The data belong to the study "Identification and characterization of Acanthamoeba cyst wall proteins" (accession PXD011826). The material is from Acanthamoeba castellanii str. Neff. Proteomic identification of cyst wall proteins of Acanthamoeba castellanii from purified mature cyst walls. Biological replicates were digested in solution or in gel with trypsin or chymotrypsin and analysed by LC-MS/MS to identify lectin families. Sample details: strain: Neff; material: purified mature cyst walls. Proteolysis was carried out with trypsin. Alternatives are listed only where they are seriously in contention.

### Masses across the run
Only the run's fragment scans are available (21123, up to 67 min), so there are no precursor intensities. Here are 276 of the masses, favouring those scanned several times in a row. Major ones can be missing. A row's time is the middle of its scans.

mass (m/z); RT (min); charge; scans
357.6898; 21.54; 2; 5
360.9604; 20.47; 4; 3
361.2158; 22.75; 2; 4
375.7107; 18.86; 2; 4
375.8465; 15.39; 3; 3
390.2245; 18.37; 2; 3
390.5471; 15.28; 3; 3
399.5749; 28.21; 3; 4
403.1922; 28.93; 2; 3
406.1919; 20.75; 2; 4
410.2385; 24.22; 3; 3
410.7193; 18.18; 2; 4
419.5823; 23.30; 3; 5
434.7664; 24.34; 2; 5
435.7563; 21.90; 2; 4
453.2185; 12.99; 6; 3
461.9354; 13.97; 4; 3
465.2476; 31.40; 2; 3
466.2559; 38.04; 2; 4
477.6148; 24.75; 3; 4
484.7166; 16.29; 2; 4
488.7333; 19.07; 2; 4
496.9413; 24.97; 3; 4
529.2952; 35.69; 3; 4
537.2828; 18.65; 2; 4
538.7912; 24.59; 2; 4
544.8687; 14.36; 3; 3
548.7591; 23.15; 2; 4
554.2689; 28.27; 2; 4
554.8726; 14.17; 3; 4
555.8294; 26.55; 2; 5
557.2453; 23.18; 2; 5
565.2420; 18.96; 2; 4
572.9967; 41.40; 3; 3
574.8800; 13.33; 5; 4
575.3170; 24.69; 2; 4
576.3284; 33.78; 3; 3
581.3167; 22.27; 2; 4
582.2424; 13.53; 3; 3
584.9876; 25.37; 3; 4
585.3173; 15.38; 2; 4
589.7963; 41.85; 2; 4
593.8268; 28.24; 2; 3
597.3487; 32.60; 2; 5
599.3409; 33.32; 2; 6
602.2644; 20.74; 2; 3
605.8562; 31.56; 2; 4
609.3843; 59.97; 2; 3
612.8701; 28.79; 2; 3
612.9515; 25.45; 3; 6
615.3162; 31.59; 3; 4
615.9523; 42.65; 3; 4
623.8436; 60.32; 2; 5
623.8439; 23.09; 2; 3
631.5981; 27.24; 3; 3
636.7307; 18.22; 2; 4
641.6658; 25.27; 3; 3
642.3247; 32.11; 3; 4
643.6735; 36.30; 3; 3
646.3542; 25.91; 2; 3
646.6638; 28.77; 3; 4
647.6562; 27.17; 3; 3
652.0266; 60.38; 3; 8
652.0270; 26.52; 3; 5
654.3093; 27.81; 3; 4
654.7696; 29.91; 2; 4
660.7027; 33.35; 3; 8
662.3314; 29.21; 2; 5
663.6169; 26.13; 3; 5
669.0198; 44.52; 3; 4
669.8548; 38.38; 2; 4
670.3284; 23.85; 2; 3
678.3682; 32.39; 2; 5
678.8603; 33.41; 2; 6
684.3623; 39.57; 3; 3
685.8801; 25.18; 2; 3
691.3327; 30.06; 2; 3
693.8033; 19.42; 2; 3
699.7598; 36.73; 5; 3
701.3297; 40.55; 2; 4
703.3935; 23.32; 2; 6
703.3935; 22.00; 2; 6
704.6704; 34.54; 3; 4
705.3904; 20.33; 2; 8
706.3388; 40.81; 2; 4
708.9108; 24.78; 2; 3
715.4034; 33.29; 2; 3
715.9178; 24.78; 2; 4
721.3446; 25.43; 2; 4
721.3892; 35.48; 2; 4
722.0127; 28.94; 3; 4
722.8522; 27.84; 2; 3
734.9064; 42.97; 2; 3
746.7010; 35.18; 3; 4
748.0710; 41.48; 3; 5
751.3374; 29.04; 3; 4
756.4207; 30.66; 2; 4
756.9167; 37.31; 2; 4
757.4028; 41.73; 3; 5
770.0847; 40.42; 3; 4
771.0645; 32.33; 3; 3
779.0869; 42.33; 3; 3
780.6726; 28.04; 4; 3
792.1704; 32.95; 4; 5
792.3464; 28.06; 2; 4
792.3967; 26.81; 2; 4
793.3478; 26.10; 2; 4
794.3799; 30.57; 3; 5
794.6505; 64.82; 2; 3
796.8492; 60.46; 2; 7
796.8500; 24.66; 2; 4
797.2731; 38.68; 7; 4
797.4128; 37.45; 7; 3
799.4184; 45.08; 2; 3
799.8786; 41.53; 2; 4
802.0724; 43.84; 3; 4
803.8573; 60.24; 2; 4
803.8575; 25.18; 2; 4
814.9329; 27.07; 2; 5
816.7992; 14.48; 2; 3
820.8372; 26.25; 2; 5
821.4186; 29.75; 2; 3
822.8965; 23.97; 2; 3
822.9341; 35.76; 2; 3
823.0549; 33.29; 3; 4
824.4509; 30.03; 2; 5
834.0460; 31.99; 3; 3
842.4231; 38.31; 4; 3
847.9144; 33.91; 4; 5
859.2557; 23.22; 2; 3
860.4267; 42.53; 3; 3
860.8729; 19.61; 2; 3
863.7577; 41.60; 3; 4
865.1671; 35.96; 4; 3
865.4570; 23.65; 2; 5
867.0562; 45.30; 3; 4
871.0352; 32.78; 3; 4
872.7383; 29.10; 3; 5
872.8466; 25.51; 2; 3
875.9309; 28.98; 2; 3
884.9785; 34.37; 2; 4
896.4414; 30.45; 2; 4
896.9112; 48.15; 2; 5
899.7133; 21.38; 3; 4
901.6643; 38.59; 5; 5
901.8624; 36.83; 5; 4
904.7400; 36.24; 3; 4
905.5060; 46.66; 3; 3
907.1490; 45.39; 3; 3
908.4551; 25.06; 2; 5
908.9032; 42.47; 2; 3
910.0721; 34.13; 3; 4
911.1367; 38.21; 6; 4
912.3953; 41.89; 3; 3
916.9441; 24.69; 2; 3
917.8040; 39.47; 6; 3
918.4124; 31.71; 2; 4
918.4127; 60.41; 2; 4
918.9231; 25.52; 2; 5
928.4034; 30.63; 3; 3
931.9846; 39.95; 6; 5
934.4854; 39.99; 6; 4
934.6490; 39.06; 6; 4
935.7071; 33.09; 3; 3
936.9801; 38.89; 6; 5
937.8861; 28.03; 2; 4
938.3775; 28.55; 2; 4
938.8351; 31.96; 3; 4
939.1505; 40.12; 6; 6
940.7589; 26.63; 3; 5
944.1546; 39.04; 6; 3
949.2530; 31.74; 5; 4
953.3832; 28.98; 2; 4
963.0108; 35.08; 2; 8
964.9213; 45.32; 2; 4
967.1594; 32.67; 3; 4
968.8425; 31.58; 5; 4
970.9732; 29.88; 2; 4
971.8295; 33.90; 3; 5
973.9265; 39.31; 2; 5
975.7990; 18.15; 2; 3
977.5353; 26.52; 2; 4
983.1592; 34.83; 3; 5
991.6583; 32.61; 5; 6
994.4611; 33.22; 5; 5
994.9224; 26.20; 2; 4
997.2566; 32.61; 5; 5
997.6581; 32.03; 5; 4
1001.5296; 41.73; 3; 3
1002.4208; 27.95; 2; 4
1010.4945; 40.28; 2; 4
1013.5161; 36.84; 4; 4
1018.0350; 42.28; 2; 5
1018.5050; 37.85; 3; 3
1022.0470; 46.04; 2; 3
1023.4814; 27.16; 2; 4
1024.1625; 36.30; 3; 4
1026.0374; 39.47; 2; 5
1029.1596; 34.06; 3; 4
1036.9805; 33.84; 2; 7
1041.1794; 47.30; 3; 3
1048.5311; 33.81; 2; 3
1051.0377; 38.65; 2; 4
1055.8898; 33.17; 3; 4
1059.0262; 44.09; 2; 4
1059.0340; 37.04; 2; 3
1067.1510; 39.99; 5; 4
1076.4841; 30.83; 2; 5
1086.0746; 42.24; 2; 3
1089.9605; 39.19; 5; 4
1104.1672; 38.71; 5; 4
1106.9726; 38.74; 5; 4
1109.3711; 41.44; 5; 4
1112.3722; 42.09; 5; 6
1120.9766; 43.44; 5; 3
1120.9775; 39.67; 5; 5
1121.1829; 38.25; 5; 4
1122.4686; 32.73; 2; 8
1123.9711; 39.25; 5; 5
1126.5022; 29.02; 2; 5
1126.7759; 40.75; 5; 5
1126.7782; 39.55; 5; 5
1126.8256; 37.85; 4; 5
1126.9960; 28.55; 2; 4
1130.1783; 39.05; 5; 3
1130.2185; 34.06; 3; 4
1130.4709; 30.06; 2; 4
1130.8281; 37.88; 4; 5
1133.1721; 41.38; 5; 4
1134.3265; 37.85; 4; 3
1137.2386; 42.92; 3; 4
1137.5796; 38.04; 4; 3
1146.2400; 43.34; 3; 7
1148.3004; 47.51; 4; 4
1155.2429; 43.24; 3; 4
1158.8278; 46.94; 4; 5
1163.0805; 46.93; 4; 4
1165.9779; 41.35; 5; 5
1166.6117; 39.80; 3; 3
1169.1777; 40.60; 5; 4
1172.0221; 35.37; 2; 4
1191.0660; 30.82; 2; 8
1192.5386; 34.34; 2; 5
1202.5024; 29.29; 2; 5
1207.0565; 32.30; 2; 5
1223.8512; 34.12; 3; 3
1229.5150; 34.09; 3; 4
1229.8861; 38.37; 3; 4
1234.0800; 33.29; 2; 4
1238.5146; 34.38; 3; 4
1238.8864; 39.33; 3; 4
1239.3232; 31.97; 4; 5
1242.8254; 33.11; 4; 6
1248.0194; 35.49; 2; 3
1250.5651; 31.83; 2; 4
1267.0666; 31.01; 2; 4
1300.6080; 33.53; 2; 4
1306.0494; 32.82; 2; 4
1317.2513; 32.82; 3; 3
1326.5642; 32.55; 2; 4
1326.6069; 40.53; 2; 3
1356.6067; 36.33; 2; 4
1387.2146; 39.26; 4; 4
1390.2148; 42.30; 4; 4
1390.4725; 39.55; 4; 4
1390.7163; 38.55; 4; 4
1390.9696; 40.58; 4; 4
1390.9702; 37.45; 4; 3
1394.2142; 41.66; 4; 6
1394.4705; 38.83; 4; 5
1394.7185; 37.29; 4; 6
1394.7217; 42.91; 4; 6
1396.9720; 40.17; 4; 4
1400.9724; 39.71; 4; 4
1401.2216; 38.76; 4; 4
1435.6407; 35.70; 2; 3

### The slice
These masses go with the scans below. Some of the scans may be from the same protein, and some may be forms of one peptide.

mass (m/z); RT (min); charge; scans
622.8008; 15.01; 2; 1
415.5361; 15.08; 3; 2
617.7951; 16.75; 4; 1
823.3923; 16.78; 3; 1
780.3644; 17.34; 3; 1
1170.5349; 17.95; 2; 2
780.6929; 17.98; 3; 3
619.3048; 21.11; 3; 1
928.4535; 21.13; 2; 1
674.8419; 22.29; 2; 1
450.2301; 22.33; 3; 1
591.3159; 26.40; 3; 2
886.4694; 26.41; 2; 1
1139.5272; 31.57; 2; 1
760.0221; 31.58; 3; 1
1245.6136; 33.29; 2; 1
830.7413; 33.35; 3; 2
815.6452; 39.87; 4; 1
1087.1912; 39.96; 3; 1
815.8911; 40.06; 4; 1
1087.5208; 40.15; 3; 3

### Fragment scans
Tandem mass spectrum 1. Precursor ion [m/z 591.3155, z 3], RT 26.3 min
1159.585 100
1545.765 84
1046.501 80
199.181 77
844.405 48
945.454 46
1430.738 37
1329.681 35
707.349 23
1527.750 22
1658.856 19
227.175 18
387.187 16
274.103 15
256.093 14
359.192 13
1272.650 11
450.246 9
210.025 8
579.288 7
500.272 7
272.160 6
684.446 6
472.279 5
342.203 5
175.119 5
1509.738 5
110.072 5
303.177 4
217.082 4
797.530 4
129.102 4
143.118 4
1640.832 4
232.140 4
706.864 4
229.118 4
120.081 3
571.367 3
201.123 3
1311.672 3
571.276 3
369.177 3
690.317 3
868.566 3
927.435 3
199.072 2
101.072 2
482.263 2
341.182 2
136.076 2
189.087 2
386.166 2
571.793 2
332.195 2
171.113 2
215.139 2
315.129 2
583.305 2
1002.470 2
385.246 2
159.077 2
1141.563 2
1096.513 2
Plausible peptides:
* IIDTGILTTHQEFAGR 99%
From: Peptidase S8 and S53 subtilisin kexin sedolisin, putative (ACA1_223330, L8GSQ9)
Peak assignments: Q immonium = 101.072 | H immonium = 110.072 | F immonium = 120.081 | int GI-CO = 143.118 | int TG = 159.077 | int GI = 171.113 | y1 = 175.119 | int DT-CO = 189.087 | int DT-H2O = 199.072 | a2 = 199.181 | int ID-CO = 201.123 | int LT = 215.139 | int DT = 217.082 | b2 = 227.175 | int ID = 229.118 | y2 = 232.140 | int DTG-H2O = 256.093 | int TGI = 272.160 | int DTG = 274.103 | y3 = 303.177 | b3 = 342.203 | int TGIL = 385.246 | int IDTG = 387.187 | y4 = 450.246 | a5 = 472.279 | b5-H2O = 482.263 | b5 = 500.272 | y5 = 579.288 | y6-NH3 = 690.317 | y13-H2O++ = 706.864 | y6 = 707.349 | y7 = 844.405 | y8-H2O = 927.435 | y8 = 945.454 | y9 = 1046.501 | y10 = 1159.585 | y12-H2O = 1311.672 | y12 = 1329.681 | y13 = 1430.738 | y14-H2O = 1527.750 | y14 = 1545.765 | y15-H2O = 1640.832 | y15 = 1658.856

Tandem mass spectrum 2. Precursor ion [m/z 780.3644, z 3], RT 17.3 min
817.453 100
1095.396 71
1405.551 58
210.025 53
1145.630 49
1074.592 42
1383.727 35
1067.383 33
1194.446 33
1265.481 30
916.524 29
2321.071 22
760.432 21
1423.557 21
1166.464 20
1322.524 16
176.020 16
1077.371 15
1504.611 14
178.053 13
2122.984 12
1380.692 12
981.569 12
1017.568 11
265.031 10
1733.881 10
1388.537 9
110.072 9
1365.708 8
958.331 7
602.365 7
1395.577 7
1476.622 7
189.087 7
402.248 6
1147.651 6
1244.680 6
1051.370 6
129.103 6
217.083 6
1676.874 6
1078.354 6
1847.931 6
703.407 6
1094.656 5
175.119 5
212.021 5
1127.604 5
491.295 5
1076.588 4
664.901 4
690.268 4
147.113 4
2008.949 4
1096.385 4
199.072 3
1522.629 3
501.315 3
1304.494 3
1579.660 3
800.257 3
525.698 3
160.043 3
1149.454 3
Plausible peptides:
* DTDC[+57.0215]NGHGTHVAGTVGGTTVGVAR 99%
From: Peptidase S8 and S53 subtilisin kexin sedolisin, putative (ACA1_223330, L8GSQ9)
Peak assignments: H immonium = 110.072 | y1 = 175.119 | a2 = 189.087 | b2-H2O = 199.072 | b2 = 217.083 | y4 = 402.248 | y5 = 501.315 | y6 = 602.365 | y7 = 703.407 | y8 = 760.432 | b7 = 800.257 | y9 = 817.453 | y10 = 916.524 | b9 = 958.331 | y11 = 1017.568 | y12 = 1074.592 | b10-H2O = 1077.371 | b10-NH3 = 1078.354 | b10 = 1095.396 | y13-H2O = 1127.604 | y13 = 1145.630 | a11 = 1166.464 | b11 = 1194.446 | y14 = 1244.680 | b12 = 1265.481 | b13-H2O = 1304.494 | b13 = 1322.524 | a14 = 1395.577 | b14-H2O = 1405.551 | b14 = 1423.557 | b15-H2O = 1504.611 | b15 = 1522.629 | b16 = 1579.660 | y18 = 1676.874 | y19 = 1733.881 | y20 = 1847.931 | y22 = 2122.984

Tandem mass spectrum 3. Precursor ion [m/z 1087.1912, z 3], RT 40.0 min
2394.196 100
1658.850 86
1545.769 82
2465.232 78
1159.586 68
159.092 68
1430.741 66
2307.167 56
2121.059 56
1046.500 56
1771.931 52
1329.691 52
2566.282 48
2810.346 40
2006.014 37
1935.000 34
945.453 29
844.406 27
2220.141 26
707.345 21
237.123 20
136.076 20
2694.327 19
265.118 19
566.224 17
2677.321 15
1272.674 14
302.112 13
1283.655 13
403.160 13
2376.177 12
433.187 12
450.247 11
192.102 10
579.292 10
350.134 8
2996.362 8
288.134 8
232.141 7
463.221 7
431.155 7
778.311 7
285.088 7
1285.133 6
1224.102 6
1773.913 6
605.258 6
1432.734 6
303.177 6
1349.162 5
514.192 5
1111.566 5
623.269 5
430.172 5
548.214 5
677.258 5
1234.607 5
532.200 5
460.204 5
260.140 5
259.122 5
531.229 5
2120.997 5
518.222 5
Relative to scan 1, the neutral mass is about 1487.63 Da heavier. The peaks in common include that scan's y7, y8, y9, y10, y12, y13, y14 and y15.
Plausible peptides:
* YTWDQTASSVDAYIIDTGILTTHQEFAGR 99%
From: Peptidase S8 and S53 subtilisin kexin sedolisin, putative (ACA1_223330, L8GSQ9)
Peak assignments: Y immonium = 136.076 | W immonium = 159.092 | y2 = 232.141 | a2 = 237.123 | int TW-CO = 260.140 | b2 = 265.118 | int TW = 288.134 | int WD = 302.112 | y3 = 303.177 | int DAY = 350.134 | int TWD = 403.160 | int WDQ = 430.172 | b3-H2O = 433.187 | y4 = 450.247 | int DAYI = 463.221 | b4-H2O = 548.214 | b4 = 566.224 | y5 = 579.292 | b5-NH3 = 677.258 | y6 = 707.345 | b6-NH3 = 778.311 | y7 = 844.406 | y8 = 945.453 | y9 = 1046.500 | y10 = 1159.586 | y11 = 1272.674 | y24++ = 1283.655 | y12 = 1329.691 | y13 = 1430.741 | y14 = 1545.769 | y15 = 1658.850 | y16 = 1771.931 | y17 = 1935.000 | y19 = 2121.059 | y20 = 2220.141 | y21 = 2307.167 | y22-H2O = 2376.177 | y22 = 2394.196 | y23 = 2465.232 | y24 = 2566.282 | y25-NH3 = 2677.321 | y25 = 2694.327

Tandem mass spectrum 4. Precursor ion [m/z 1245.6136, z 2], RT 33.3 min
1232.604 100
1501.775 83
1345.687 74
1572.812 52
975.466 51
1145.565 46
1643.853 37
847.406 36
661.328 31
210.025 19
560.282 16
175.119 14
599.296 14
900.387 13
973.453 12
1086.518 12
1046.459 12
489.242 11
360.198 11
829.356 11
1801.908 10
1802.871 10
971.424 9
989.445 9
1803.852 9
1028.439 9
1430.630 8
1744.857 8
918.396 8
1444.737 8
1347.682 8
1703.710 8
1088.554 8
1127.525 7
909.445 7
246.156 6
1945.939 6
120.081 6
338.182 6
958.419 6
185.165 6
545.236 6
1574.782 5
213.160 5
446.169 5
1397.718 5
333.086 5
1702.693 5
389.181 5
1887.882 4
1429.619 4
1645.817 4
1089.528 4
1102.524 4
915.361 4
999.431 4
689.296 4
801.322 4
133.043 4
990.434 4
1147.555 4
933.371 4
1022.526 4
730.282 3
Plausible peptides:
* VLGC[+57.0215]DGSGTAAGVISGIQWTAENAR 90%
From: Peptidase S8 and S53 subtilisin kexin sedolisin, putative (ACA1_223330, L8GSQ9)
Peak assignments: C(cam) immonium = 133.043 | y1 = 175.119 | a2 = 185.165 | b2 = 213.160 | y2 = 246.156 | int GC[+57.0215]D = 333.086 | y3 = 360.198 | int LGC[+57.0215]D = 446.169 | y4 = 489.242 | b5 = 545.236 | y5 = 560.282 | y6 = 661.328 | b7 = 689.296 | b9-H2O = 829.356 | y7 = 847.406 | b10-H2O = 900.387 | b10 = 918.396 | b11-H2O = 971.424 | y8 = 975.466 | b11 = 989.445 | b12-H2O = 1028.439 | b12 = 1046.459 | y9 = 1088.554 | b13-H2O = 1127.525 | y10 = 1145.565 | y11 = 1232.604 | y12 = 1345.687 | y13 = 1444.737 | y14 = 1501.775 | y15 = 1572.812 | y16 = 1643.853 | y18 = 1801.908

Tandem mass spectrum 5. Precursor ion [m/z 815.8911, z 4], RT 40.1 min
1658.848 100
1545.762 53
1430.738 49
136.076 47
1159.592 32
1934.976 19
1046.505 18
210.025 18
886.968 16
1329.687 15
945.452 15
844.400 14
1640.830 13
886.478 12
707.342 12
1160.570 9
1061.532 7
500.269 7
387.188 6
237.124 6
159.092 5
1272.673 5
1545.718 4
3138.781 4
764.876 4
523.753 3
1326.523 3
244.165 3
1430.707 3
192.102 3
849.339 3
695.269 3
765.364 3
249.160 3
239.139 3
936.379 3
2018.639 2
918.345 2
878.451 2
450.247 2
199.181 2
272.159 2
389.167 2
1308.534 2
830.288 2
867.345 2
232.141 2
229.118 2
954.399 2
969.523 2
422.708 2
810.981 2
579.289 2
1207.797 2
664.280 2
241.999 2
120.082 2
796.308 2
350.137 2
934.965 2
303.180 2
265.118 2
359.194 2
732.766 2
Compared with scan 3, this peptide measures about 0.98 Da heavier. The peaks in common include that scan's y9, y10, y11, y12, y13, y14, y15 and y17.
Plausible peptides:
* YTWDQ[+0.9840]TASSVDAYIIDTGILTTHQEFAGR 95%
From: Peptidase S8 and S53 subtilisin kexin sedolisin, putative (ACA1_223330, L8GSQ9)
Peak assignments: F immonium = 120.082 | Y immonium = 136.076 | W immonium = 159.092 | int ID = 229.118 | y2 = 232.141 | a2 = 237.124 | b2 = 265.118 | int TGI = 272.159 | y3 = 303.180 | int DAY = 350.137 | int IDTG = 387.188 | int Q[+0.9840]TAS = 389.167 | y7++ = 422.708 | y4 = 450.247 | y9++ = 523.753 | y5 = 579.289 | b5 = 695.269 | y6 = 707.342 | y14-NH3++ = 764.876 | b6 = 796.308 | y7 = 844.400 | b7-H2O = 849.339 | b7 = 867.345 | y16++ = 886.478 | b8-H2O = 936.379 | y8 = 945.452 | b8 = 954.399 | y9 = 1046.505 | y10 = 1159.592 | y11 = 1272.673 | b12-H2O = 1308.534 | b12 = 1326.523 | y12 = 1329.687 | y13 = 1430.738 | y14 = 1545.762 | y15-H2O = 1640.830 | y15 = 1658.848 | y17 = 1934.976

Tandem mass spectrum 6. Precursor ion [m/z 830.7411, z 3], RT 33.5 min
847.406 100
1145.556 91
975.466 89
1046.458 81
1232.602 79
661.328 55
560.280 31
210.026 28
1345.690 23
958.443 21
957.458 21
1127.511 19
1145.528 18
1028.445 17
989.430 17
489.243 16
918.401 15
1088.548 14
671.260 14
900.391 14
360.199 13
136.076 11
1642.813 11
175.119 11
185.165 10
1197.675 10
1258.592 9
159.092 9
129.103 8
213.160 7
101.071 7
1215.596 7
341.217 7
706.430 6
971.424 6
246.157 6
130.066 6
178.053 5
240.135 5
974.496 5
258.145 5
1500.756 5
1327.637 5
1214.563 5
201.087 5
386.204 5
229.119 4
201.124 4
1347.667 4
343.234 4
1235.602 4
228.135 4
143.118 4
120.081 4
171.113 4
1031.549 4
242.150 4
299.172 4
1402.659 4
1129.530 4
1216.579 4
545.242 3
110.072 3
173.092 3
The same neutral mass as scan 4, at another charge and at about the same time. Shared peaks include scan 4's y4, y5, y6, y7, y8, y9, y11 and y12.
Plausible peptides:
* VLGC[+57.0215]DGSGTAAGVISGIQWTAENAR 99%
From: Peptidase S8 and S53 subtilisin kexin sedolisin, putative (ACA1_223330, L8GSQ9)
Peak assignments: Q immonium = 101.071 | int LG-CO = 143.118 | W immonium = 159.092 | int LG = 171.113 | int TA = 173.092 | y1 = 175.119 | a2 = 185.165 | int AE = 201.087 | int IS = 201.124 | b2 = 213.160 | int AGV = 228.135 | int ISG-H2O = 240.135 | int IQ = 242.150 | y2 = 246.157 | int ISG = 258.145 | int GIQ = 299.172 | int AGVI = 341.217 | y3 = 360.199 | int SGIQ = 386.204 | y4 = 489.243 | b5 = 545.242 | y5 = 560.280 | y6 = 661.328 | y7 = 847.406 | b10-H2O = 900.391 | b10 = 918.401 | y8-H2O = 957.458 | y8-NH3 = 958.443 | b11-H2O = 971.424 | y8 = 975.466 | b11 = 989.430 | b12-H2O = 1028.445 | b12 = 1046.458 | y9 = 1088.548 | b13-H2O = 1127.511 | b13 = 1145.528 | y11 = 1232.602 | b15-H2O = 1327.637 | y12 = 1345.690 | b16 = 1402.659

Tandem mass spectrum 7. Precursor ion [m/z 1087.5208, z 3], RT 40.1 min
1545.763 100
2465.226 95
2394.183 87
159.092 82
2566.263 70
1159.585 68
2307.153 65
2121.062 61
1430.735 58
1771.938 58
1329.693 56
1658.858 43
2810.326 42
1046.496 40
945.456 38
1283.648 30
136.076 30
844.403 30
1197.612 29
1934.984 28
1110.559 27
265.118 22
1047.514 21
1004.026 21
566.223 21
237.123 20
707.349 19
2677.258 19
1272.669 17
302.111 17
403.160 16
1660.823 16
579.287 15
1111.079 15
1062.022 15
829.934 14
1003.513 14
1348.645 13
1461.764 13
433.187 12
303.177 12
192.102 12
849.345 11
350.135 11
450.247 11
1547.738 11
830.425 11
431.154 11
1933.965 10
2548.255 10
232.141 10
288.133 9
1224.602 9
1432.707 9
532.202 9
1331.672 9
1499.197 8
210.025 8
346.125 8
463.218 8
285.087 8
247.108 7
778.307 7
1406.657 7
Plausible peptides:
* YTWDQTASSVDAYIIDTGILTTHQEFAGR as its M+1 isotope 60%
* YTWDQ[+0.9840]TASSVDAYIIDTGILTTHQEFAGR 40%
From: Peptidase S8 and S53 subtilisin kexin sedolisin, putative (ACA1_223330, L8GSQ9)
Peak assignments (best match): Y immonium = 136.076 | W immonium = 159.092 | y2 = 232.141 | a2 = 237.123 | b2-H2O = 247.108 | b2 = 265.118 | int TW = 288.133 | int WD = 302.111 | y3 = 303.177 | int DAY = 350.135 | int TWD = 403.160 | b3-H2O = 433.187 | y4 = 450.247 | int DAYI = 463.218 | b4 = 566.223 | y5 = 579.287 | y6 = 707.349 | b6-NH3 = 778.307 | y15++ = 829.934 | y7 = 844.403 | b7-NH3 = 849.345 | y8 = 945.456 | y18++ = 1003.513 | y9 = 1046.496 | y20++ = 1110.559 | y10 = 1159.585 | y22++ = 1197.612 | y23-NH3++ = 1224.602 | y11 = 1272.669 | y24++ = 1283.648 | y12 = 1329.693 | y13 = 1430.735 | y14 = 1545.763 | y15 = 1658.858 | y16 = 1771.938 | y17 = 1934.984 | y19 = 2121.062 | y21 = 2307.153 | y22 = 2394.183 | y23 = 2465.226 | y24-H2O = 2548.255 | y24 = 2566.263 | b25 = 2810.326

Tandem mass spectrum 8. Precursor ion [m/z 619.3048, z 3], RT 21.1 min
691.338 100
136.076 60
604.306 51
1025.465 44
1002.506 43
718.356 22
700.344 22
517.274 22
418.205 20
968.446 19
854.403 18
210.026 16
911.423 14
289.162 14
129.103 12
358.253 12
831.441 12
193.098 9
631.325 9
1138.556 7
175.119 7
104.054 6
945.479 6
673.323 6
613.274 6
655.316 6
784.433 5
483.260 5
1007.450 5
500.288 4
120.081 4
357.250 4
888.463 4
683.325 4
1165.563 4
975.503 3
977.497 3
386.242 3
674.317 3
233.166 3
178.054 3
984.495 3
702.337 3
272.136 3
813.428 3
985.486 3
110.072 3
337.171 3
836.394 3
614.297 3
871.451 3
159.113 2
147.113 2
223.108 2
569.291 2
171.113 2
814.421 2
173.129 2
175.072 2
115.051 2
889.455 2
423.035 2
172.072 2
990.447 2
Plausible peptides:
* KSVANMSLGGGYSSVENR 99%
From: Peptidase S8 and S53 subtilisin kexin sedolisin, putative (ACA1_223330, L8GSQ9)
Peak assignments: M immonium = 104.054 | int GG = 115.051 | Y immonium = 136.076 | int VA = 171.113 | int GGG = 172.072 | int SS = 175.072 | y1 = 175.119 | y2-NH3 = 272.136 | y2 = 289.162 | y6-H2O++ = 337.171 | b4 = 386.242 | y3 = 418.205 | b5-NH3 = 483.260 | b5 = 500.288 | y4 = 517.274 | y5 = 604.306 | b6-NH3 = 614.297 | b6 = 631.325 | y6-H2O = 673.323 | y6-NH3 = 674.317 | y6 = 691.338 | b7-H2O = 700.344 | b7 = 718.356 | b8-H2O = 813.428 | b8-NH3 = 814.421 | b8 = 831.441 | y7-H2O = 836.394 | y7 = 854.403 | b9 = 888.463 | y8 = 911.423 | b10 = 945.479 | y9 = 968.446 | b11-H2O = 984.495 | b11-NH3 = 985.486 | b11 = 1002.506 | y10-H2O = 1007.450 | y10 = 1025.465 | y11 = 1138.556 | b12 = 1165.563

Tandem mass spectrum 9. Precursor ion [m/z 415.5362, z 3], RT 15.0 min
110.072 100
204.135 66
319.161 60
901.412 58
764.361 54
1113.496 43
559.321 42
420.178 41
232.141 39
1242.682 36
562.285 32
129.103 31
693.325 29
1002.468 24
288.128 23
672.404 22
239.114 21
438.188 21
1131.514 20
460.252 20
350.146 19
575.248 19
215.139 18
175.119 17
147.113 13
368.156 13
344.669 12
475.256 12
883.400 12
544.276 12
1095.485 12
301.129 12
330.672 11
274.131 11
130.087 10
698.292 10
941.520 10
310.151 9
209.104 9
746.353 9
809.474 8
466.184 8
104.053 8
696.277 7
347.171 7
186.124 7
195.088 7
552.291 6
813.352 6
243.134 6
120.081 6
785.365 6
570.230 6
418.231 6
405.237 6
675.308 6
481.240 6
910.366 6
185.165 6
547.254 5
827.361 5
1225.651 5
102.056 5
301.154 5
Plausible peptides:
* IETHAMSGVN[+0.9840]GK 99%
From: Peptidase S8 and S53 subtilisin kexin sedolisin, putative (ACA1_223330, L8GSQ9)
Peak assignments: E immonium = 102.056 | M immonium = 104.053 | H immonium = 110.072 | y1-H2O = 129.103 | y1-NH3 = 130.087 | y1 = 147.113 | y2-H2O = 186.124 | y2 = 204.135 | int HA = 209.104 | a2 = 215.139 | int TH = 239.114 | b2 = 243.134 | int THA = 310.151 | y3 = 319.161 | y7++ = 347.171 | int ETH-H2O = 350.146 | int ETH = 368.156 | y4 = 418.231 | y5 = 475.256 | b4 = 481.240 | y6-H2O = 544.276 | y6 = 562.285 | y7-H2O = 675.308 | y7 = 693.325 | y8-H2O = 746.353 | y8 = 764.361 | b8 = 827.361 | y9-H2O = 883.400 | y9 = 901.412 | y10 = 1002.468 | y11-H2O = 1113.496 | y11 = 1131.514

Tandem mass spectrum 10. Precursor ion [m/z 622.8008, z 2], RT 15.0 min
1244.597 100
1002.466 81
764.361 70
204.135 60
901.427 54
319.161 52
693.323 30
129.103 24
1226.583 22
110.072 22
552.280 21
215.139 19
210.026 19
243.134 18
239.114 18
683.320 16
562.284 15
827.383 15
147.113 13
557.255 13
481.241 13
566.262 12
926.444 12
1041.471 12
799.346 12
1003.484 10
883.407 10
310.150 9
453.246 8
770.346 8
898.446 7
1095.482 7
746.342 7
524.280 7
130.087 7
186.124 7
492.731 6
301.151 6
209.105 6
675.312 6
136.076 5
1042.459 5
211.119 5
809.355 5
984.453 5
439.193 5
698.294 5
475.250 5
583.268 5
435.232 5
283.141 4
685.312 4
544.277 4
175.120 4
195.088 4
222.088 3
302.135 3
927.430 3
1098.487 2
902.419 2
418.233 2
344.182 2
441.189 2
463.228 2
Same neutral mass as scan 9, at another charge and at about the same time. The peaks in common include scan 9's y3, y4, y5, y6, y7, y8, y9 and y10.
Plausible peptides:
* IETHAMSGVN[+0.9840]GK 99%
From: Peptidase S8 and S53 subtilisin kexin sedolisin, putative (ACA1_223330, L8GSQ9)
Peak assignments: H immonium = 110.072 | y1-H2O = 129.103 | y1-NH3 = 130.087 | y1 = 147.113 | y2-H2O = 186.124 | y2 = 204.135 | int HA = 209.105 | int TH-CO = 211.119 | a2 = 215.139 | int TH = 239.114 | b2 = 243.134 | y3-H2O = 301.151 | y3-NH3 = 302.135 | int THA = 310.150 | y3 = 319.161 | b3 = 344.182 | y4 = 418.233 | int ETHA = 439.193 | int THAM = 441.189 | a4 = 453.246 | b4-H2O = 463.228 | y5 = 475.250 | b4 = 481.241 | y10-H2O++ = 492.731 | a5 = 524.280 | y6-H2O = 544.277 | b5 = 552.280 | y11-H2O++ = 557.255 | y6 = 562.284 | y11++ = 566.262 | y7-H2O = 675.312 | b6 = 683.320 | y7 = 693.323 | y8-H2O = 746.342 | y8 = 764.361 | b7 = 770.346 | b8-H2O = 809.355 | b8 = 827.383 | y9-H2O = 883.407 | a9 = 898.446 | y9 = 901.427 | b9 = 926.444 | y10-H2O = 984.453 | y10 = 1002.466 | b10 = 1041.471 | b11 = 1098.487 | precursor = 1244.597

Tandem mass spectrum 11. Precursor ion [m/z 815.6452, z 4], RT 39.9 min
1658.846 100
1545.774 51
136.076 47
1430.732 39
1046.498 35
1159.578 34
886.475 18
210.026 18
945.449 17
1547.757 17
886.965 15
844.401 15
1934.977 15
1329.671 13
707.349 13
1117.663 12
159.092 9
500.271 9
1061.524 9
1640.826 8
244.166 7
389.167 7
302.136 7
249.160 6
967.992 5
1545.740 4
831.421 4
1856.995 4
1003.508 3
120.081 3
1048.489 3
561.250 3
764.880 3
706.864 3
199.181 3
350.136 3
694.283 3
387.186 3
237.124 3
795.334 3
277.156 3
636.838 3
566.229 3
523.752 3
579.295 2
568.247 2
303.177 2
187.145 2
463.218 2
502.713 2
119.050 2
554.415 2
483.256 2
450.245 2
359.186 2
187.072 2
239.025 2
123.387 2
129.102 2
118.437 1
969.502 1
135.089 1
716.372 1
The same neutral mass as scan 3, at another charge and at about the same time. The peaks in common include scan 3's y8, y9, y10, y12, y13, y14, y15 and y17.
Plausible peptides:
* YTWDQTASSVDAYIIDTGILTTHQEFAGR 99%
From: Peptidase S8 and S53 subtilisin kexin sedolisin, putative (ACA1_223330, L8GSQ9)
Peak assignments: F immonium = 120.081 | Y immonium = 136.076 | W immonium = 159.092 | int DA = 187.072 | a2 = 237.124 | int YI-CO = 249.160 | int YI = 277.156 | int SVD = 302.136 | y3 = 303.177 | int DAY = 350.136 | int IDTG = 387.186 | int SSVD = 389.167 | y4 = 450.245 | int DAYI = 463.218 | y9++ = 523.752 | b4 = 566.229 | y5 = 579.295 | y11++ = 636.838 | b5 = 694.283 | y13-H2O++ = 706.864 | y6 = 707.349 | y14-NH3++ = 764.880 | b6 = 795.334 | y7 = 844.401 | y16++ = 886.475 | y8 = 945.449 | y17++ = 967.992 | y18++ = 1003.508 | y9 = 1046.498 | y10 = 1159.578 | y12 = 1329.671 | y13 = 1430.732 | y14 = 1545.774 | y15-H2O = 1640.826 | y15 = 1658.846 | y17 = 1934.977

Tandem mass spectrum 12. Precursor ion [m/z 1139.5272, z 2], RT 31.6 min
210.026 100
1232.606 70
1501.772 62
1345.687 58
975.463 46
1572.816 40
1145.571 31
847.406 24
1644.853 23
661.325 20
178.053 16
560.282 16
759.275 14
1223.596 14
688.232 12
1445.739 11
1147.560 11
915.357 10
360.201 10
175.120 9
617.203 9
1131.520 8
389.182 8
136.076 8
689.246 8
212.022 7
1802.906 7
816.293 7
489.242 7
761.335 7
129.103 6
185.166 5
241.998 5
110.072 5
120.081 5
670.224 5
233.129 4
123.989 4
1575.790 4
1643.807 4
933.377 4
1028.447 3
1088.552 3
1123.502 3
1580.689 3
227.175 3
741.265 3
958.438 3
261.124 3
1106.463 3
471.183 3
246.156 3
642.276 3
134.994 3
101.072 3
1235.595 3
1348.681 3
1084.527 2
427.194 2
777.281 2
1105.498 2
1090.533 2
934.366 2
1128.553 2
Compared with scan 6, the neutral mass is about 212.16 Da lighter. The peaks in common include scan 6's y4, y5, y6, y7, y8, y9, y11 and y12. Shifted by that mass: scan 6's b11 to 777.281 (b9 here), b13 to 933.377 (b11 here).
Plausible peptides:
* GC[+57.0215]DGSGTAAGVISGIQWTAENAR 99%
From: Peptidase S8 and S53 subtilisin kexin sedolisin, putative (ACA1_223330, L8GSQ9)
Peak assignments: Q immonium = 101.072 | y1 = 175.120 | y2 = 246.156 | y3 = 360.201 | y4 = 489.242 | y5 = 560.282 | b7-H2O = 617.203 | y6 = 661.325 | b8-H2O = 688.232 | b9-H2O = 759.275 | b9 = 777.281 | b10-H2O = 816.293 | y7 = 847.406 | b11-H2O = 915.357 | b11 = 933.377 | y8-NH3 = 958.438 | y8 = 975.463 | b12-H2O = 1028.447 | y9 = 1088.552 | y10-NH3 = 1128.553 | y10 = 1145.571 | y11 = 1232.606 | y12 = 1345.687 | y14 = 1501.772 | y15 = 1572.816

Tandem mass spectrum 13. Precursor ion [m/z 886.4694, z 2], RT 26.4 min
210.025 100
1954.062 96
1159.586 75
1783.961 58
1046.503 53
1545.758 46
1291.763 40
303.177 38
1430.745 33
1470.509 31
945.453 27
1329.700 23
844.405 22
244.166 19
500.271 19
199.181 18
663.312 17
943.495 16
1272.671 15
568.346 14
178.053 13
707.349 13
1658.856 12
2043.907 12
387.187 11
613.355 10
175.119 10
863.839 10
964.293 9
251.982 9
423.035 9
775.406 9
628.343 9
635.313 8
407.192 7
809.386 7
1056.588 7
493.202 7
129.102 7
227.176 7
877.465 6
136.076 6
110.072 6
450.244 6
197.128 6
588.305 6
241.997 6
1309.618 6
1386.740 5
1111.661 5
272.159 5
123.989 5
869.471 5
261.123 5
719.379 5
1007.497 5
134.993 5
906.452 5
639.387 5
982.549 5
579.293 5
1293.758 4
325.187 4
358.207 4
The same neutral mass as scan 1, at another charge and at about the same time. Recurring here: that scan's y7, y8, y9, y10, y12, y13, y14 and y15.
Plausible peptides:
* IIDTGILTTHQEFAGR 99%
From: Peptidase S8 and S53 subtilisin kexin sedolisin, putative (ACA1_223330, L8GSQ9)
Peak assignments: H immonium = 110.072 | y1 = 175.119 | a2 = 199.181 | b2 = 227.176 | int TGI = 272.159 | y3 = 303.177 | int IDTG = 387.187 | y4 = 450.244 | b5 = 500.271 | y5 = 579.293 | b6 = 613.355 | y6 = 707.349 | y7 = 844.405 | precursor-H2O++ = 877.465 | y8 = 945.453 | y9 = 1046.503 | y10 = 1159.586 | y11 = 1272.671 | y12 = 1329.700 | y13 = 1430.745 | y14 = 1545.758 | y15 = 1658.856

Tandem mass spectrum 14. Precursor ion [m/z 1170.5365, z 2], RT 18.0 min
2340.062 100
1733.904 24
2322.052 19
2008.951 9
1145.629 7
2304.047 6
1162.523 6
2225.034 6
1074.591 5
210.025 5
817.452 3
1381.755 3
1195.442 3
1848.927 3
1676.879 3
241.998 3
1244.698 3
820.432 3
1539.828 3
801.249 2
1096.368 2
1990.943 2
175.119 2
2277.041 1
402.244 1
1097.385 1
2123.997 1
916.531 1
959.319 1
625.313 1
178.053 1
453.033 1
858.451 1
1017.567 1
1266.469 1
Compared with scan 2, this peptide measures about 0.99 Da heavier. Recurring here: that scan's y9, y10, y11, y12, y13, y14, y18 and y19. Moved by the same mass: that scan's b7 to 801.249, b9 to 959.319, b10 to 1096.368, b11 to 1195.442, b12 to 1266.469.
Plausible peptides:
* DTDC[+57.0215]N[+0.9840]GHGTHVAGTVGGTTVGVAR 99%
From: Peptidase S8 and S53 subtilisin kexin sedolisin, putative (ACA1_223330, L8GSQ9)
Peak assignments: y1 = 175.119 | y4 = 402.244 | b7 = 801.249 | y9 = 817.452 | y19-H2O++ = 858.451 | y10 = 916.531 | b9 = 959.319 | y11 = 1017.567 | y12 = 1074.591 | b10 = 1096.368 | y13 = 1145.629 | b11 = 1195.442 | y14 = 1244.698 | b12 = 1266.469 | y15 = 1381.755 | y17 = 1539.828 | y18 = 1676.879 | y19 = 1733.904 | y20 = 1848.927 | y21-H2O = 1990.943 | y21 = 2008.951 | y22 = 2123.997 | y23 = 2225.034 | precursor = 2340.062

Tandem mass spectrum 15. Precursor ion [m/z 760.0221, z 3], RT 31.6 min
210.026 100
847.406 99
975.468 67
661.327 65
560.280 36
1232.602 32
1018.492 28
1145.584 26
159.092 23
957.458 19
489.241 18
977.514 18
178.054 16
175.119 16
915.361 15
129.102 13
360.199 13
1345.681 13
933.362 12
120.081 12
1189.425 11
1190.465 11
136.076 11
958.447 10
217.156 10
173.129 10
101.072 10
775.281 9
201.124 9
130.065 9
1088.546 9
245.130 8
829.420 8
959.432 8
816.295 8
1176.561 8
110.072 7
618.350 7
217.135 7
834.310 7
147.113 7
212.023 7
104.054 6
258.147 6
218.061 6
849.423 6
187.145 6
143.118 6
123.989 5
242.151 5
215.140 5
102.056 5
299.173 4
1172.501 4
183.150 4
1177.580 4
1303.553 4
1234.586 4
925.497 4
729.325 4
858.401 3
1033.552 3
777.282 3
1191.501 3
The same neutral mass as scan 12, at another charge and at about the same time. The peaks in common include that scan's y5, y6, y7, y8, y9, y10, y11 and y12.
Plausible peptides:
* GC[+57.0215]DGSGTAAGVISGIQWTAENAR 99%
From: Peptidase S8 and S53 subtilisin kexin sedolisin, putative (ACA1_223330, L8GSQ9)
Peak assignments: Q immonium = 101.072 | E immonium = 102.056 | W immonium = 159.092 | int IS-CO = 173.129 | y1 = 175.119 | int IS = 201.124 | b2 = 218.061 | int IQ = 242.151 | int ISG = 258.147 | int GIQ = 299.173 | y3 = 360.199 | y4 = 489.241 | y5 = 560.280 | y6 = 661.327 | b9 = 777.282 | b10-H2O = 816.295 | b10 = 834.310 | y7 = 847.406 | b11-H2O = 915.361 | b11 = 933.362 | y8-H2O = 957.458 | y8-NH3 = 958.447 | y8 = 975.468 | y9 = 1088.546 | y10 = 1145.584 | b14-H2O = 1172.501 | y11 = 1232.602 | y12 = 1345.681

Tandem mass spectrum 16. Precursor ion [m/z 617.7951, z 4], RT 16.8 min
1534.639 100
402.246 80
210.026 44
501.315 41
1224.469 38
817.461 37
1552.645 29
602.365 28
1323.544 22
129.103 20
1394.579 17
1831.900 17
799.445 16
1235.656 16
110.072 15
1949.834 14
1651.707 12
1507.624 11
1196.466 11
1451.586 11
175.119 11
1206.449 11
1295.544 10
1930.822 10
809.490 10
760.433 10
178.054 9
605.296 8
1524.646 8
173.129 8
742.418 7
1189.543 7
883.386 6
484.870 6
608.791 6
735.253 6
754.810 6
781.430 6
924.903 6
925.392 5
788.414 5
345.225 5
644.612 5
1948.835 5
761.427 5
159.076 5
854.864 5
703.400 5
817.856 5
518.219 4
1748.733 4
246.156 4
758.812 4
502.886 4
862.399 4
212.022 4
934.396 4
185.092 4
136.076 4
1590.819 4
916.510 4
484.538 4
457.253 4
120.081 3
Relative to scan 14, this peptide measures about 128.09 Da heavier. Recurring here: scan 14's y1, y4, y9 and y10. Moved by the same mass: that scan's b10 to 1224.469 (b11 here), b11 to 1323.544 (b12 here), b12 to 1394.579 (b13 here).
Plausible peptides:
* KDTDC[+57.0215]N[+0.9840]GHGTHVAGTVGGTTVGVAR 90%
From: Peptidase S8 and S53 subtilisin kexin sedolisin, putative (ACA1_223330, L8GSQ9)
Peak assignments: H immonium = 110.072 | int GT = 159.076 | y1 = 175.119 | y2 = 246.156 | y3 = 345.225 | y4 = 402.246 | b14+++ = 484.538 | y5 = 501.315 | b15+++ = 518.219 | y6 = 602.365 | y7 = 703.400 | b6 = 735.253 | y8-H2O = 742.418 | y8 = 760.433 | y9-H2O = 799.445 | y9 = 817.461 | b16-NH3++ = 817.856 | b17++ = 854.864 | b18++ = 883.386 | y10 = 916.510 | b19-H2O++ = 924.903 | b19-NH3++ = 925.392 | b11-H2O = 1206.449 | b11 = 1224.469 | a12 = 1295.544 | b12 = 1323.544 | b13 = 1394.579 | b14 = 1451.586 | a15 = 1524.646 | b15-H2O = 1534.639 | b15 = 1552.645 | b16 = 1651.707 | b18-NH3 = 1748.733 | y20-NH3 = 1831.900 | b20-H2O = 1949.834

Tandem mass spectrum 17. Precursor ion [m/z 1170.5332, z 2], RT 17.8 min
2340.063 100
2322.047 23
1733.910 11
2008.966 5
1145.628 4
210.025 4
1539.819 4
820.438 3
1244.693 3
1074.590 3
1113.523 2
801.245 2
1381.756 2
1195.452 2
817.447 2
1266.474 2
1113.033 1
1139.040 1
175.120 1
Same precursor as scan 14 and at about the same time. Shared peaks include that scan's y9, y12, y13, y14, y15, y17, y19 and y21.
Plausible peptides:
* DTDC[+57.0215]N[+0.9840]GHGTHVAGTVGGTTVGVAR 90%
From: Peptidase S8 and S53 subtilisin kexin sedolisin, putative (ACA1_223330, L8GSQ9)
Peak assignments: y1 = 175.120 | b7 = 801.245 | y9 = 817.447 | y12 = 1074.590 | y23++ = 1113.033 | y13 = 1145.628 | b11 = 1195.452 | y14 = 1244.693 | b12 = 1266.474 | y15 = 1381.756 | y17 = 1539.819 | y19 = 1733.910 | y21 = 2008.966 | precursor = 2340.063

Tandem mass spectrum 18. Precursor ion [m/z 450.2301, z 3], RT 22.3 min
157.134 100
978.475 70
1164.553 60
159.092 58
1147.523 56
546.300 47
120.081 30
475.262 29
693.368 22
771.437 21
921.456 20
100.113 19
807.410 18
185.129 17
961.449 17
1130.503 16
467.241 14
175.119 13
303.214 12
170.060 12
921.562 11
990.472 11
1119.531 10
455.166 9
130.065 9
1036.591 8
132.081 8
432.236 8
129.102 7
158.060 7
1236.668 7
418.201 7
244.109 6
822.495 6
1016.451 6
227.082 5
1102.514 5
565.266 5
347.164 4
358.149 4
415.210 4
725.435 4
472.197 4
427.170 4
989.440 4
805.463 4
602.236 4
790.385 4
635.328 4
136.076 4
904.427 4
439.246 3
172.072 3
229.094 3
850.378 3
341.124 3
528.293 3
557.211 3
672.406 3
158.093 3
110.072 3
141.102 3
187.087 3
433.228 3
Plausible peptides:
* AIWGNNFAGDRK 99%
From: Peptidase S8 and S53 subtilisin kexin sedolisin, putative (ACA1_223330, L8GSQ9)
Peak assignments: F immonium = 120.081 | y1-H2O = 129.102 | a2 = 157.134 | W immonium = 159.092 | int GN = 172.072 | b2 = 185.129 | int NN = 229.094 | int WG = 244.109 | y2 = 303.214 | int WGN = 358.149 | int WGNN = 472.197 | y4 = 475.262 | y5-H2O = 528.293 | y5 = 546.300 | y6 = 693.368 | y7-NH3 = 790.385 | y7 = 807.410 | y8-NH3 = 904.427 | y8 = 921.456 | y9-NH3 = 961.449 | y9 = 978.475 | y10-NH3 = 1147.523 | y10 = 1164.553

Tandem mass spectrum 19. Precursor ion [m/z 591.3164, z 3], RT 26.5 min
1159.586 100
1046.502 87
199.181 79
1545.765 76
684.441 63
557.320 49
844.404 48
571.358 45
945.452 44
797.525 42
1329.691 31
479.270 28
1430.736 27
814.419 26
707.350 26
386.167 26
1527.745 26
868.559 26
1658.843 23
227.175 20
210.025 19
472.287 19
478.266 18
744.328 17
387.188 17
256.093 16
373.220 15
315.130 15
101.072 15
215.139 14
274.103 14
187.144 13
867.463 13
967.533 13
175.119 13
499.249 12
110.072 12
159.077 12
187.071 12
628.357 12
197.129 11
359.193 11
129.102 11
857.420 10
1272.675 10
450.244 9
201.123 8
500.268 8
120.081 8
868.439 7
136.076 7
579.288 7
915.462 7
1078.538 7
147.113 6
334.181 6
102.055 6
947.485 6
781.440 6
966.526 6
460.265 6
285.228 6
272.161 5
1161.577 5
Same precursor as scan 1 and at about the same time. The peaks in common include that scan's y7, y8, y9, y10, y12, y13, y14 and y15.
Plausible peptides:
* IIDTGILTTHQEFAGR 99%
From: Peptidase S8 and S53 subtilisin kexin sedolisin, putative (ACA1_223330, L8GSQ9)
Peak assignments: Q immonium = 101.072 | E immonium = 102.055 | H immonium = 110.072 | F immonium = 120.081 | int TG = 159.077 | y1 = 175.119 | int LT-CO = 187.144 | int LT-H2O = 197.129 | a2 = 199.181 | int LT = 215.139 | b2 = 227.175 | int DTG-H2O = 256.093 | int TGI = 272.161 | int DTG = 274.103 | int IDTG = 387.188 | y4 = 450.244 | b5 = 500.268 | y5 = 579.288 | y6 = 707.350 | y7 = 844.404 | y8 = 945.452 | y9 = 1046.502 | y10 = 1159.586 | y11 = 1272.675 | y12 = 1329.691 | y13 = 1430.736 | y14-H2O = 1527.745 | y14 = 1545.765 | y15 = 1658.843

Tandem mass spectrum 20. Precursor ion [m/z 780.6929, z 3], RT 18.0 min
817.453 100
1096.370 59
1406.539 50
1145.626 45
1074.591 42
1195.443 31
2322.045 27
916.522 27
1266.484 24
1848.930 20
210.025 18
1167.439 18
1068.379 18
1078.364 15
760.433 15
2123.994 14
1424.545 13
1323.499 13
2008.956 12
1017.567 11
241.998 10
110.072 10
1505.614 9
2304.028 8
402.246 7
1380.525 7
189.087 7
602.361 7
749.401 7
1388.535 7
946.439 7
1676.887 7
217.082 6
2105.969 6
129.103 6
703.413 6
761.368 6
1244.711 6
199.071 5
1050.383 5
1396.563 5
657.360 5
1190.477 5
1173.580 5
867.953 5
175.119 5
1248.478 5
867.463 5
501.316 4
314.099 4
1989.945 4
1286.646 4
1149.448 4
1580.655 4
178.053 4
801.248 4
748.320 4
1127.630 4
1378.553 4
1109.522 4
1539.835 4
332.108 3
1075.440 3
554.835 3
Same neutral mass as scan 14, at another charge and at about the same time. The peaks in common include that scan's y12, y13, y14, y17, y18, y20, y21 and y22.
Plausible peptides:
* DTDC[+57.0215]N[+0.9840]GHGTHVAGTVGGTTVGVAR 95%
From: Peptidase S8 and S53 subtilisin kexin sedolisin, putative (ACA1_223330, L8GSQ9)
Peak assignments: H immonium = 110.072 | y1 = 175.119 | a2 = 189.087 | b2-H2O = 199.071 | b2 = 217.082 | b3-H2O = 314.099 | b3 = 332.108 | y4 = 402.246 | y5 = 501.316 | y6 = 602.361 | y7 = 703.413 | y8 = 760.433 | b7 = 801.248 | y9 = 817.453 | y19++ = 867.463 | y10 = 916.522 | y11 = 1017.567 | a10 = 1068.379 | y12 = 1074.591 | b10-H2O = 1078.364 | b10 = 1096.370 | y13-H2O = 1127.630 | y13 = 1145.626 | b11 = 1195.443 | y14 = 1244.711 | b12-H2O = 1248.478 | b12 = 1266.484 | b13 = 1323.499 | a14 = 1396.563 | b14-H2O = 1406.539 | b14 = 1424.545 | b15-H2O = 1505.614 | y17 = 1539.835 | b16 = 1580.655 | y18 = 1676.887 | y20 = 1848.930 | y21 = 2008.956 | y22-H2O = 2105.969 | y22 = 2123.994

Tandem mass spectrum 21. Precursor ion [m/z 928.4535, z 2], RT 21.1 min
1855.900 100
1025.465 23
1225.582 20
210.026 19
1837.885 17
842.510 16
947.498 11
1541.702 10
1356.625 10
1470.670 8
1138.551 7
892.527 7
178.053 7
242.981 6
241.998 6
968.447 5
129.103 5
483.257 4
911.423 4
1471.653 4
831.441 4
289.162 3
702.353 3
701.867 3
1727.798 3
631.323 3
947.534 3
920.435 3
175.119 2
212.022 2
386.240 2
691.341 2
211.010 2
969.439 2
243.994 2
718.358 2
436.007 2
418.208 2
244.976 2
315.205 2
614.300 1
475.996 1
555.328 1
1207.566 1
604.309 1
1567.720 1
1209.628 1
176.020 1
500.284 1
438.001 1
The same neutral mass as scan 8, in a different charge state and at about the same time. The peaks in common include that scan's y2, y3, y5, y6, y8, y9, y10 and y11.
Plausible peptides:
* KSVANMSLGGGYSSVENR 99%
From: Peptidase S8 and S53 subtilisin kexin sedolisin, putative (ACA1_223330, L8GSQ9)
Peak assignments: y1 = 175.119 | y2 = 289.162 | b3 = 315.205 | b4 = 386.240 | y3 = 418.208 | b5-NH3 = 483.257 | b5 = 500.284 | y5 = 604.309 | b6-NH3 = 614.300 | b6 = 631.323 | y6 = 691.341 | b7 = 718.358 | b8 = 831.441 | y8 = 911.423 | y9 = 968.447 | y10 = 1025.465 | y11 = 1138.551 | y12-H2O = 1207.566 | y12 = 1225.582 | y13 = 1356.625 | y14 = 1470.670 | y15 = 1541.702 | y17 = 1727.798 | precursor = 1855.900

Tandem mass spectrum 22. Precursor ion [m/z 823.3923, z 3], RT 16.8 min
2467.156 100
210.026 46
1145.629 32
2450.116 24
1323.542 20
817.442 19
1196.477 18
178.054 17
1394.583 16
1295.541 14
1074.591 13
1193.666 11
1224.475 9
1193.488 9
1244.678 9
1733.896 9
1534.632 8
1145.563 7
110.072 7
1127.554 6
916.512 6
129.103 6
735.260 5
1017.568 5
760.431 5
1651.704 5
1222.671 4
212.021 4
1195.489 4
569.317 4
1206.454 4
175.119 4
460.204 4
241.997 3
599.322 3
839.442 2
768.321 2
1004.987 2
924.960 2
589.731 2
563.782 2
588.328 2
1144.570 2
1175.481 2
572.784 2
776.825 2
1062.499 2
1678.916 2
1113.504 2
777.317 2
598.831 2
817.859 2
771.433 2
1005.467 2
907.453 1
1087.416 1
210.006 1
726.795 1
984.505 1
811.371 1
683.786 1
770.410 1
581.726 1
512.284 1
Same neutral mass as scan 16, at another charge and at about the same time. Recurring here: scan 16's b11, b12, b13, b16, y1, y8, y9 and y10.
Plausible peptides:
* KDTDC[+57.0215]N[+0.9840]GHGTHVAGTVGGTTVGVAR 98%
From: Peptidase S8 and S53 subtilisin kexin sedolisin, putative (ACA1_223330, L8GSQ9)
Peak assignments: H immonium = 110.072 | y1 = 175.119 | b4 = 460.204 | b6 = 735.260 | y8 = 760.431 | b15-NH3++ = 768.321 | y17++ = 770.410 | b15++ = 776.825 | y9 = 817.442 | b16-NH3++ = 817.859 | y10 = 916.512 | y20++ = 924.960 | y21++ = 1004.987 | y11 = 1017.568 | y22++ = 1062.499 | y12 = 1074.591 | b10 = 1087.416 | y13 = 1145.629 | a11 = 1196.477 | b11-H2O = 1206.454 | b11 = 1224.475 | y14 = 1244.678 | a12 = 1295.541 | b12 = 1323.542 | b13 = 1394.583 | b15-H2O = 1534.632 | b16 = 1651.704 | y19 = 1733.896

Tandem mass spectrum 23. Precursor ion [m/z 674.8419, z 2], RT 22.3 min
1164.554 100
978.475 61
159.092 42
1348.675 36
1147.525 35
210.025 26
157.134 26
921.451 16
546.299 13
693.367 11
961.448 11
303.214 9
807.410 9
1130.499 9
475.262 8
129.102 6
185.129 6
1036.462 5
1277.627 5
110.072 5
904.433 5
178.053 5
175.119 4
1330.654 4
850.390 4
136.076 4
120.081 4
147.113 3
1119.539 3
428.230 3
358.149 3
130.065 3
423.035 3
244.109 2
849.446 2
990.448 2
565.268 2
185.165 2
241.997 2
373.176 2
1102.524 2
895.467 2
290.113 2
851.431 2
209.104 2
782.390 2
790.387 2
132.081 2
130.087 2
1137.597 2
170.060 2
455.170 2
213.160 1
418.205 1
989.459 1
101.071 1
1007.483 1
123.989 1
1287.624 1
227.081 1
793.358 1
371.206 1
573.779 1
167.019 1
Same neutral mass as scan 18, at another charge and at about the same time. Recurring here: that scan's y2, y4, y5, y6, y7, y8, y9 and y10.
Plausible peptides:
* AIWGNNFAGDRK 99%
From: Peptidase S8 and S53 subtilisin kexin sedolisin, putative (ACA1_223330, L8GSQ9)
Peak assignments: F immonium = 120.081 | y1-H2O = 129.102 | y1-NH3 = 130.087 | y1 = 147.113 | a2 = 157.134 | W immonium = 159.092 | b2 = 185.129 | int WG = 244.109 | y2 = 303.214 | int WGN = 358.149 | b3 = 371.206 | b4 = 428.230 | y4 = 475.262 | y5 = 546.299 | y10-H2O++ = 573.779 | y6 = 693.367 | y7-NH3 = 790.387 | y7 = 807.410 | y8-NH3 = 904.433 | y8 = 921.451 | y9-NH3 = 961.448 | y9 = 978.475 | y10-NH3 = 1147.525 | y10 = 1164.554 | y11 = 1277.627 | precursor = 1348.675

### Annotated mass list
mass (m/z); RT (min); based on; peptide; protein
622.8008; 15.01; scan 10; IETHAMSGVN[+0.9840]GK; Peptidase S8 and S53 subtilisin kexin sedolisin, putative (L8GSQ9)
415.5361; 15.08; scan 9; IETHAMSGVN[+0.9840]GK; Peptidase S8 and S53 subtilisin kexin sedolisin, putative (L8GSQ9)
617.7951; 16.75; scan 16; KDTDC[+57.0215]N[+0.9840]GHGTHVAGTVGGTTVGVAR; Peptidase S8 and S53 subtilisin kexin sedolisin, putative (L8GSQ9)
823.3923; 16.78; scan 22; KDTDC[+57.0215]N[+0.9840]GHGTHVAGTVGGTTVGVAR; Peptidase S8 and S53 subtilisin kexin sedolisin, putative (L8GSQ9)
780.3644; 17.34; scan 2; DTDC[+57.0215]NGHGTHVAGTVGGTTVGVAR; Peptidase S8 and S53 subtilisin kexin sedolisin, putative (L8GSQ9)
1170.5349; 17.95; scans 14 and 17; DTDC[+57.0215]N[+0.9840]GHGTHVAGTVGGTTVGVAR; Peptidase S8 and S53 subtilisin kexin sedolisin, putative (L8GSQ9)
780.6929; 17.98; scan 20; DTDC[+57.0215]N[+0.9840]GHGTHVAGTVGGTTVGVAR; Peptidase S8 and S53 subtilisin kexin sedolisin, putative (L8GSQ9)
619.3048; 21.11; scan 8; KSVANMSLGGGYSSVENR; Peptidase S8 and S53 subtilisin kexin sedolisin, putative (L8GSQ9)
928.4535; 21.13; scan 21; KSVANMSLGGGYSSVENR; Peptidase S8 and S53 subtilisin kexin sedolisin, putative (L8GSQ9)
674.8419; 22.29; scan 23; AIWGNNFAGDRK; Peptidase S8 and S53 subtilisin kexin sedolisin, putative (L8GSQ9)
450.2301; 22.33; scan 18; AIWGNNFAGDRK; Peptidase S8 and S53 subtilisin kexin sedolisin, putative (L8GSQ9)
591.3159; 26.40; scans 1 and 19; IIDTGILTTHQEFAGR; Peptidase S8 and S53 subtilisin kexin sedolisin, putative (L8GSQ9)
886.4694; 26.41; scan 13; IIDTGILTTHQEFAGR; Peptidase S8 and S53 subtilisin kexin sedolisin, putative (L8GSQ9)
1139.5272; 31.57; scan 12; GC[+57.0215]DGSGTAAGVISGIQWTAENAR; Peptidase S8 and S53 subtilisin kexin sedolisin, putative (L8GSQ9)
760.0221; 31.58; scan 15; GC[+57.0215]DGSGTAAGVISGIQWTAENAR; Peptidase S8 and S53 subtilisin kexin sedolisin, putative (L8GSQ9)
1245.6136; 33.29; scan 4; VLGC[+57.0215]DGSGTAAGVISGIQWTAENAR; Peptidase S8 and S53 subtilisin kexin sedolisin, putative (L8GSQ9)
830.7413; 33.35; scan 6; VLGC[+57.0215]DGSGTAAGVISGIQWTAENAR; Peptidase S8 and S53 subtilisin kexin sedolisin, putative (L8GSQ9)
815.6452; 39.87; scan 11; YTWDQTASSVDAYIIDTGILTTHQEFAGR; Peptidase S8 and S53 subtilisin kexin sedolisin, putative (L8GSQ9)
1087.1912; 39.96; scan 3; YTWDQTASSVDAYIIDTGILTTHQEFAGR; Peptidase S8 and S53 subtilisin kexin sedolisin, putative (L8GSQ9)
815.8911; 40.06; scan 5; YTWDQ[+0.9840]TASSVDAYIIDTGILTTHQEFAGR; Peptidase S8 and S53 subtilisin kexin sedolisin, putative (L8GSQ9)
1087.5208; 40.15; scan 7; YTWDQTASSVDAYIIDTGILTTHQEFAGR as its M+1 isotope (uncertain); Peptidase S8 and S53 subtilisin kexin sedolisin, putative (L8GSQ9)

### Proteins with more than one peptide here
- Scans 1, 2, 3, 4, 5, 6, 7, 8, 9, 10, 11, 12, 13, 14, 15, 16, 17, 18, 19, 20, 21, 22 and 23: 9 peptides of Peptidase S8 and S53 subtilisin kexin sedolisin, putative (ACA1_223330, L8GSQ9). These scans cover residues 142-218, 227-251 and 256-273 of its 423 residues.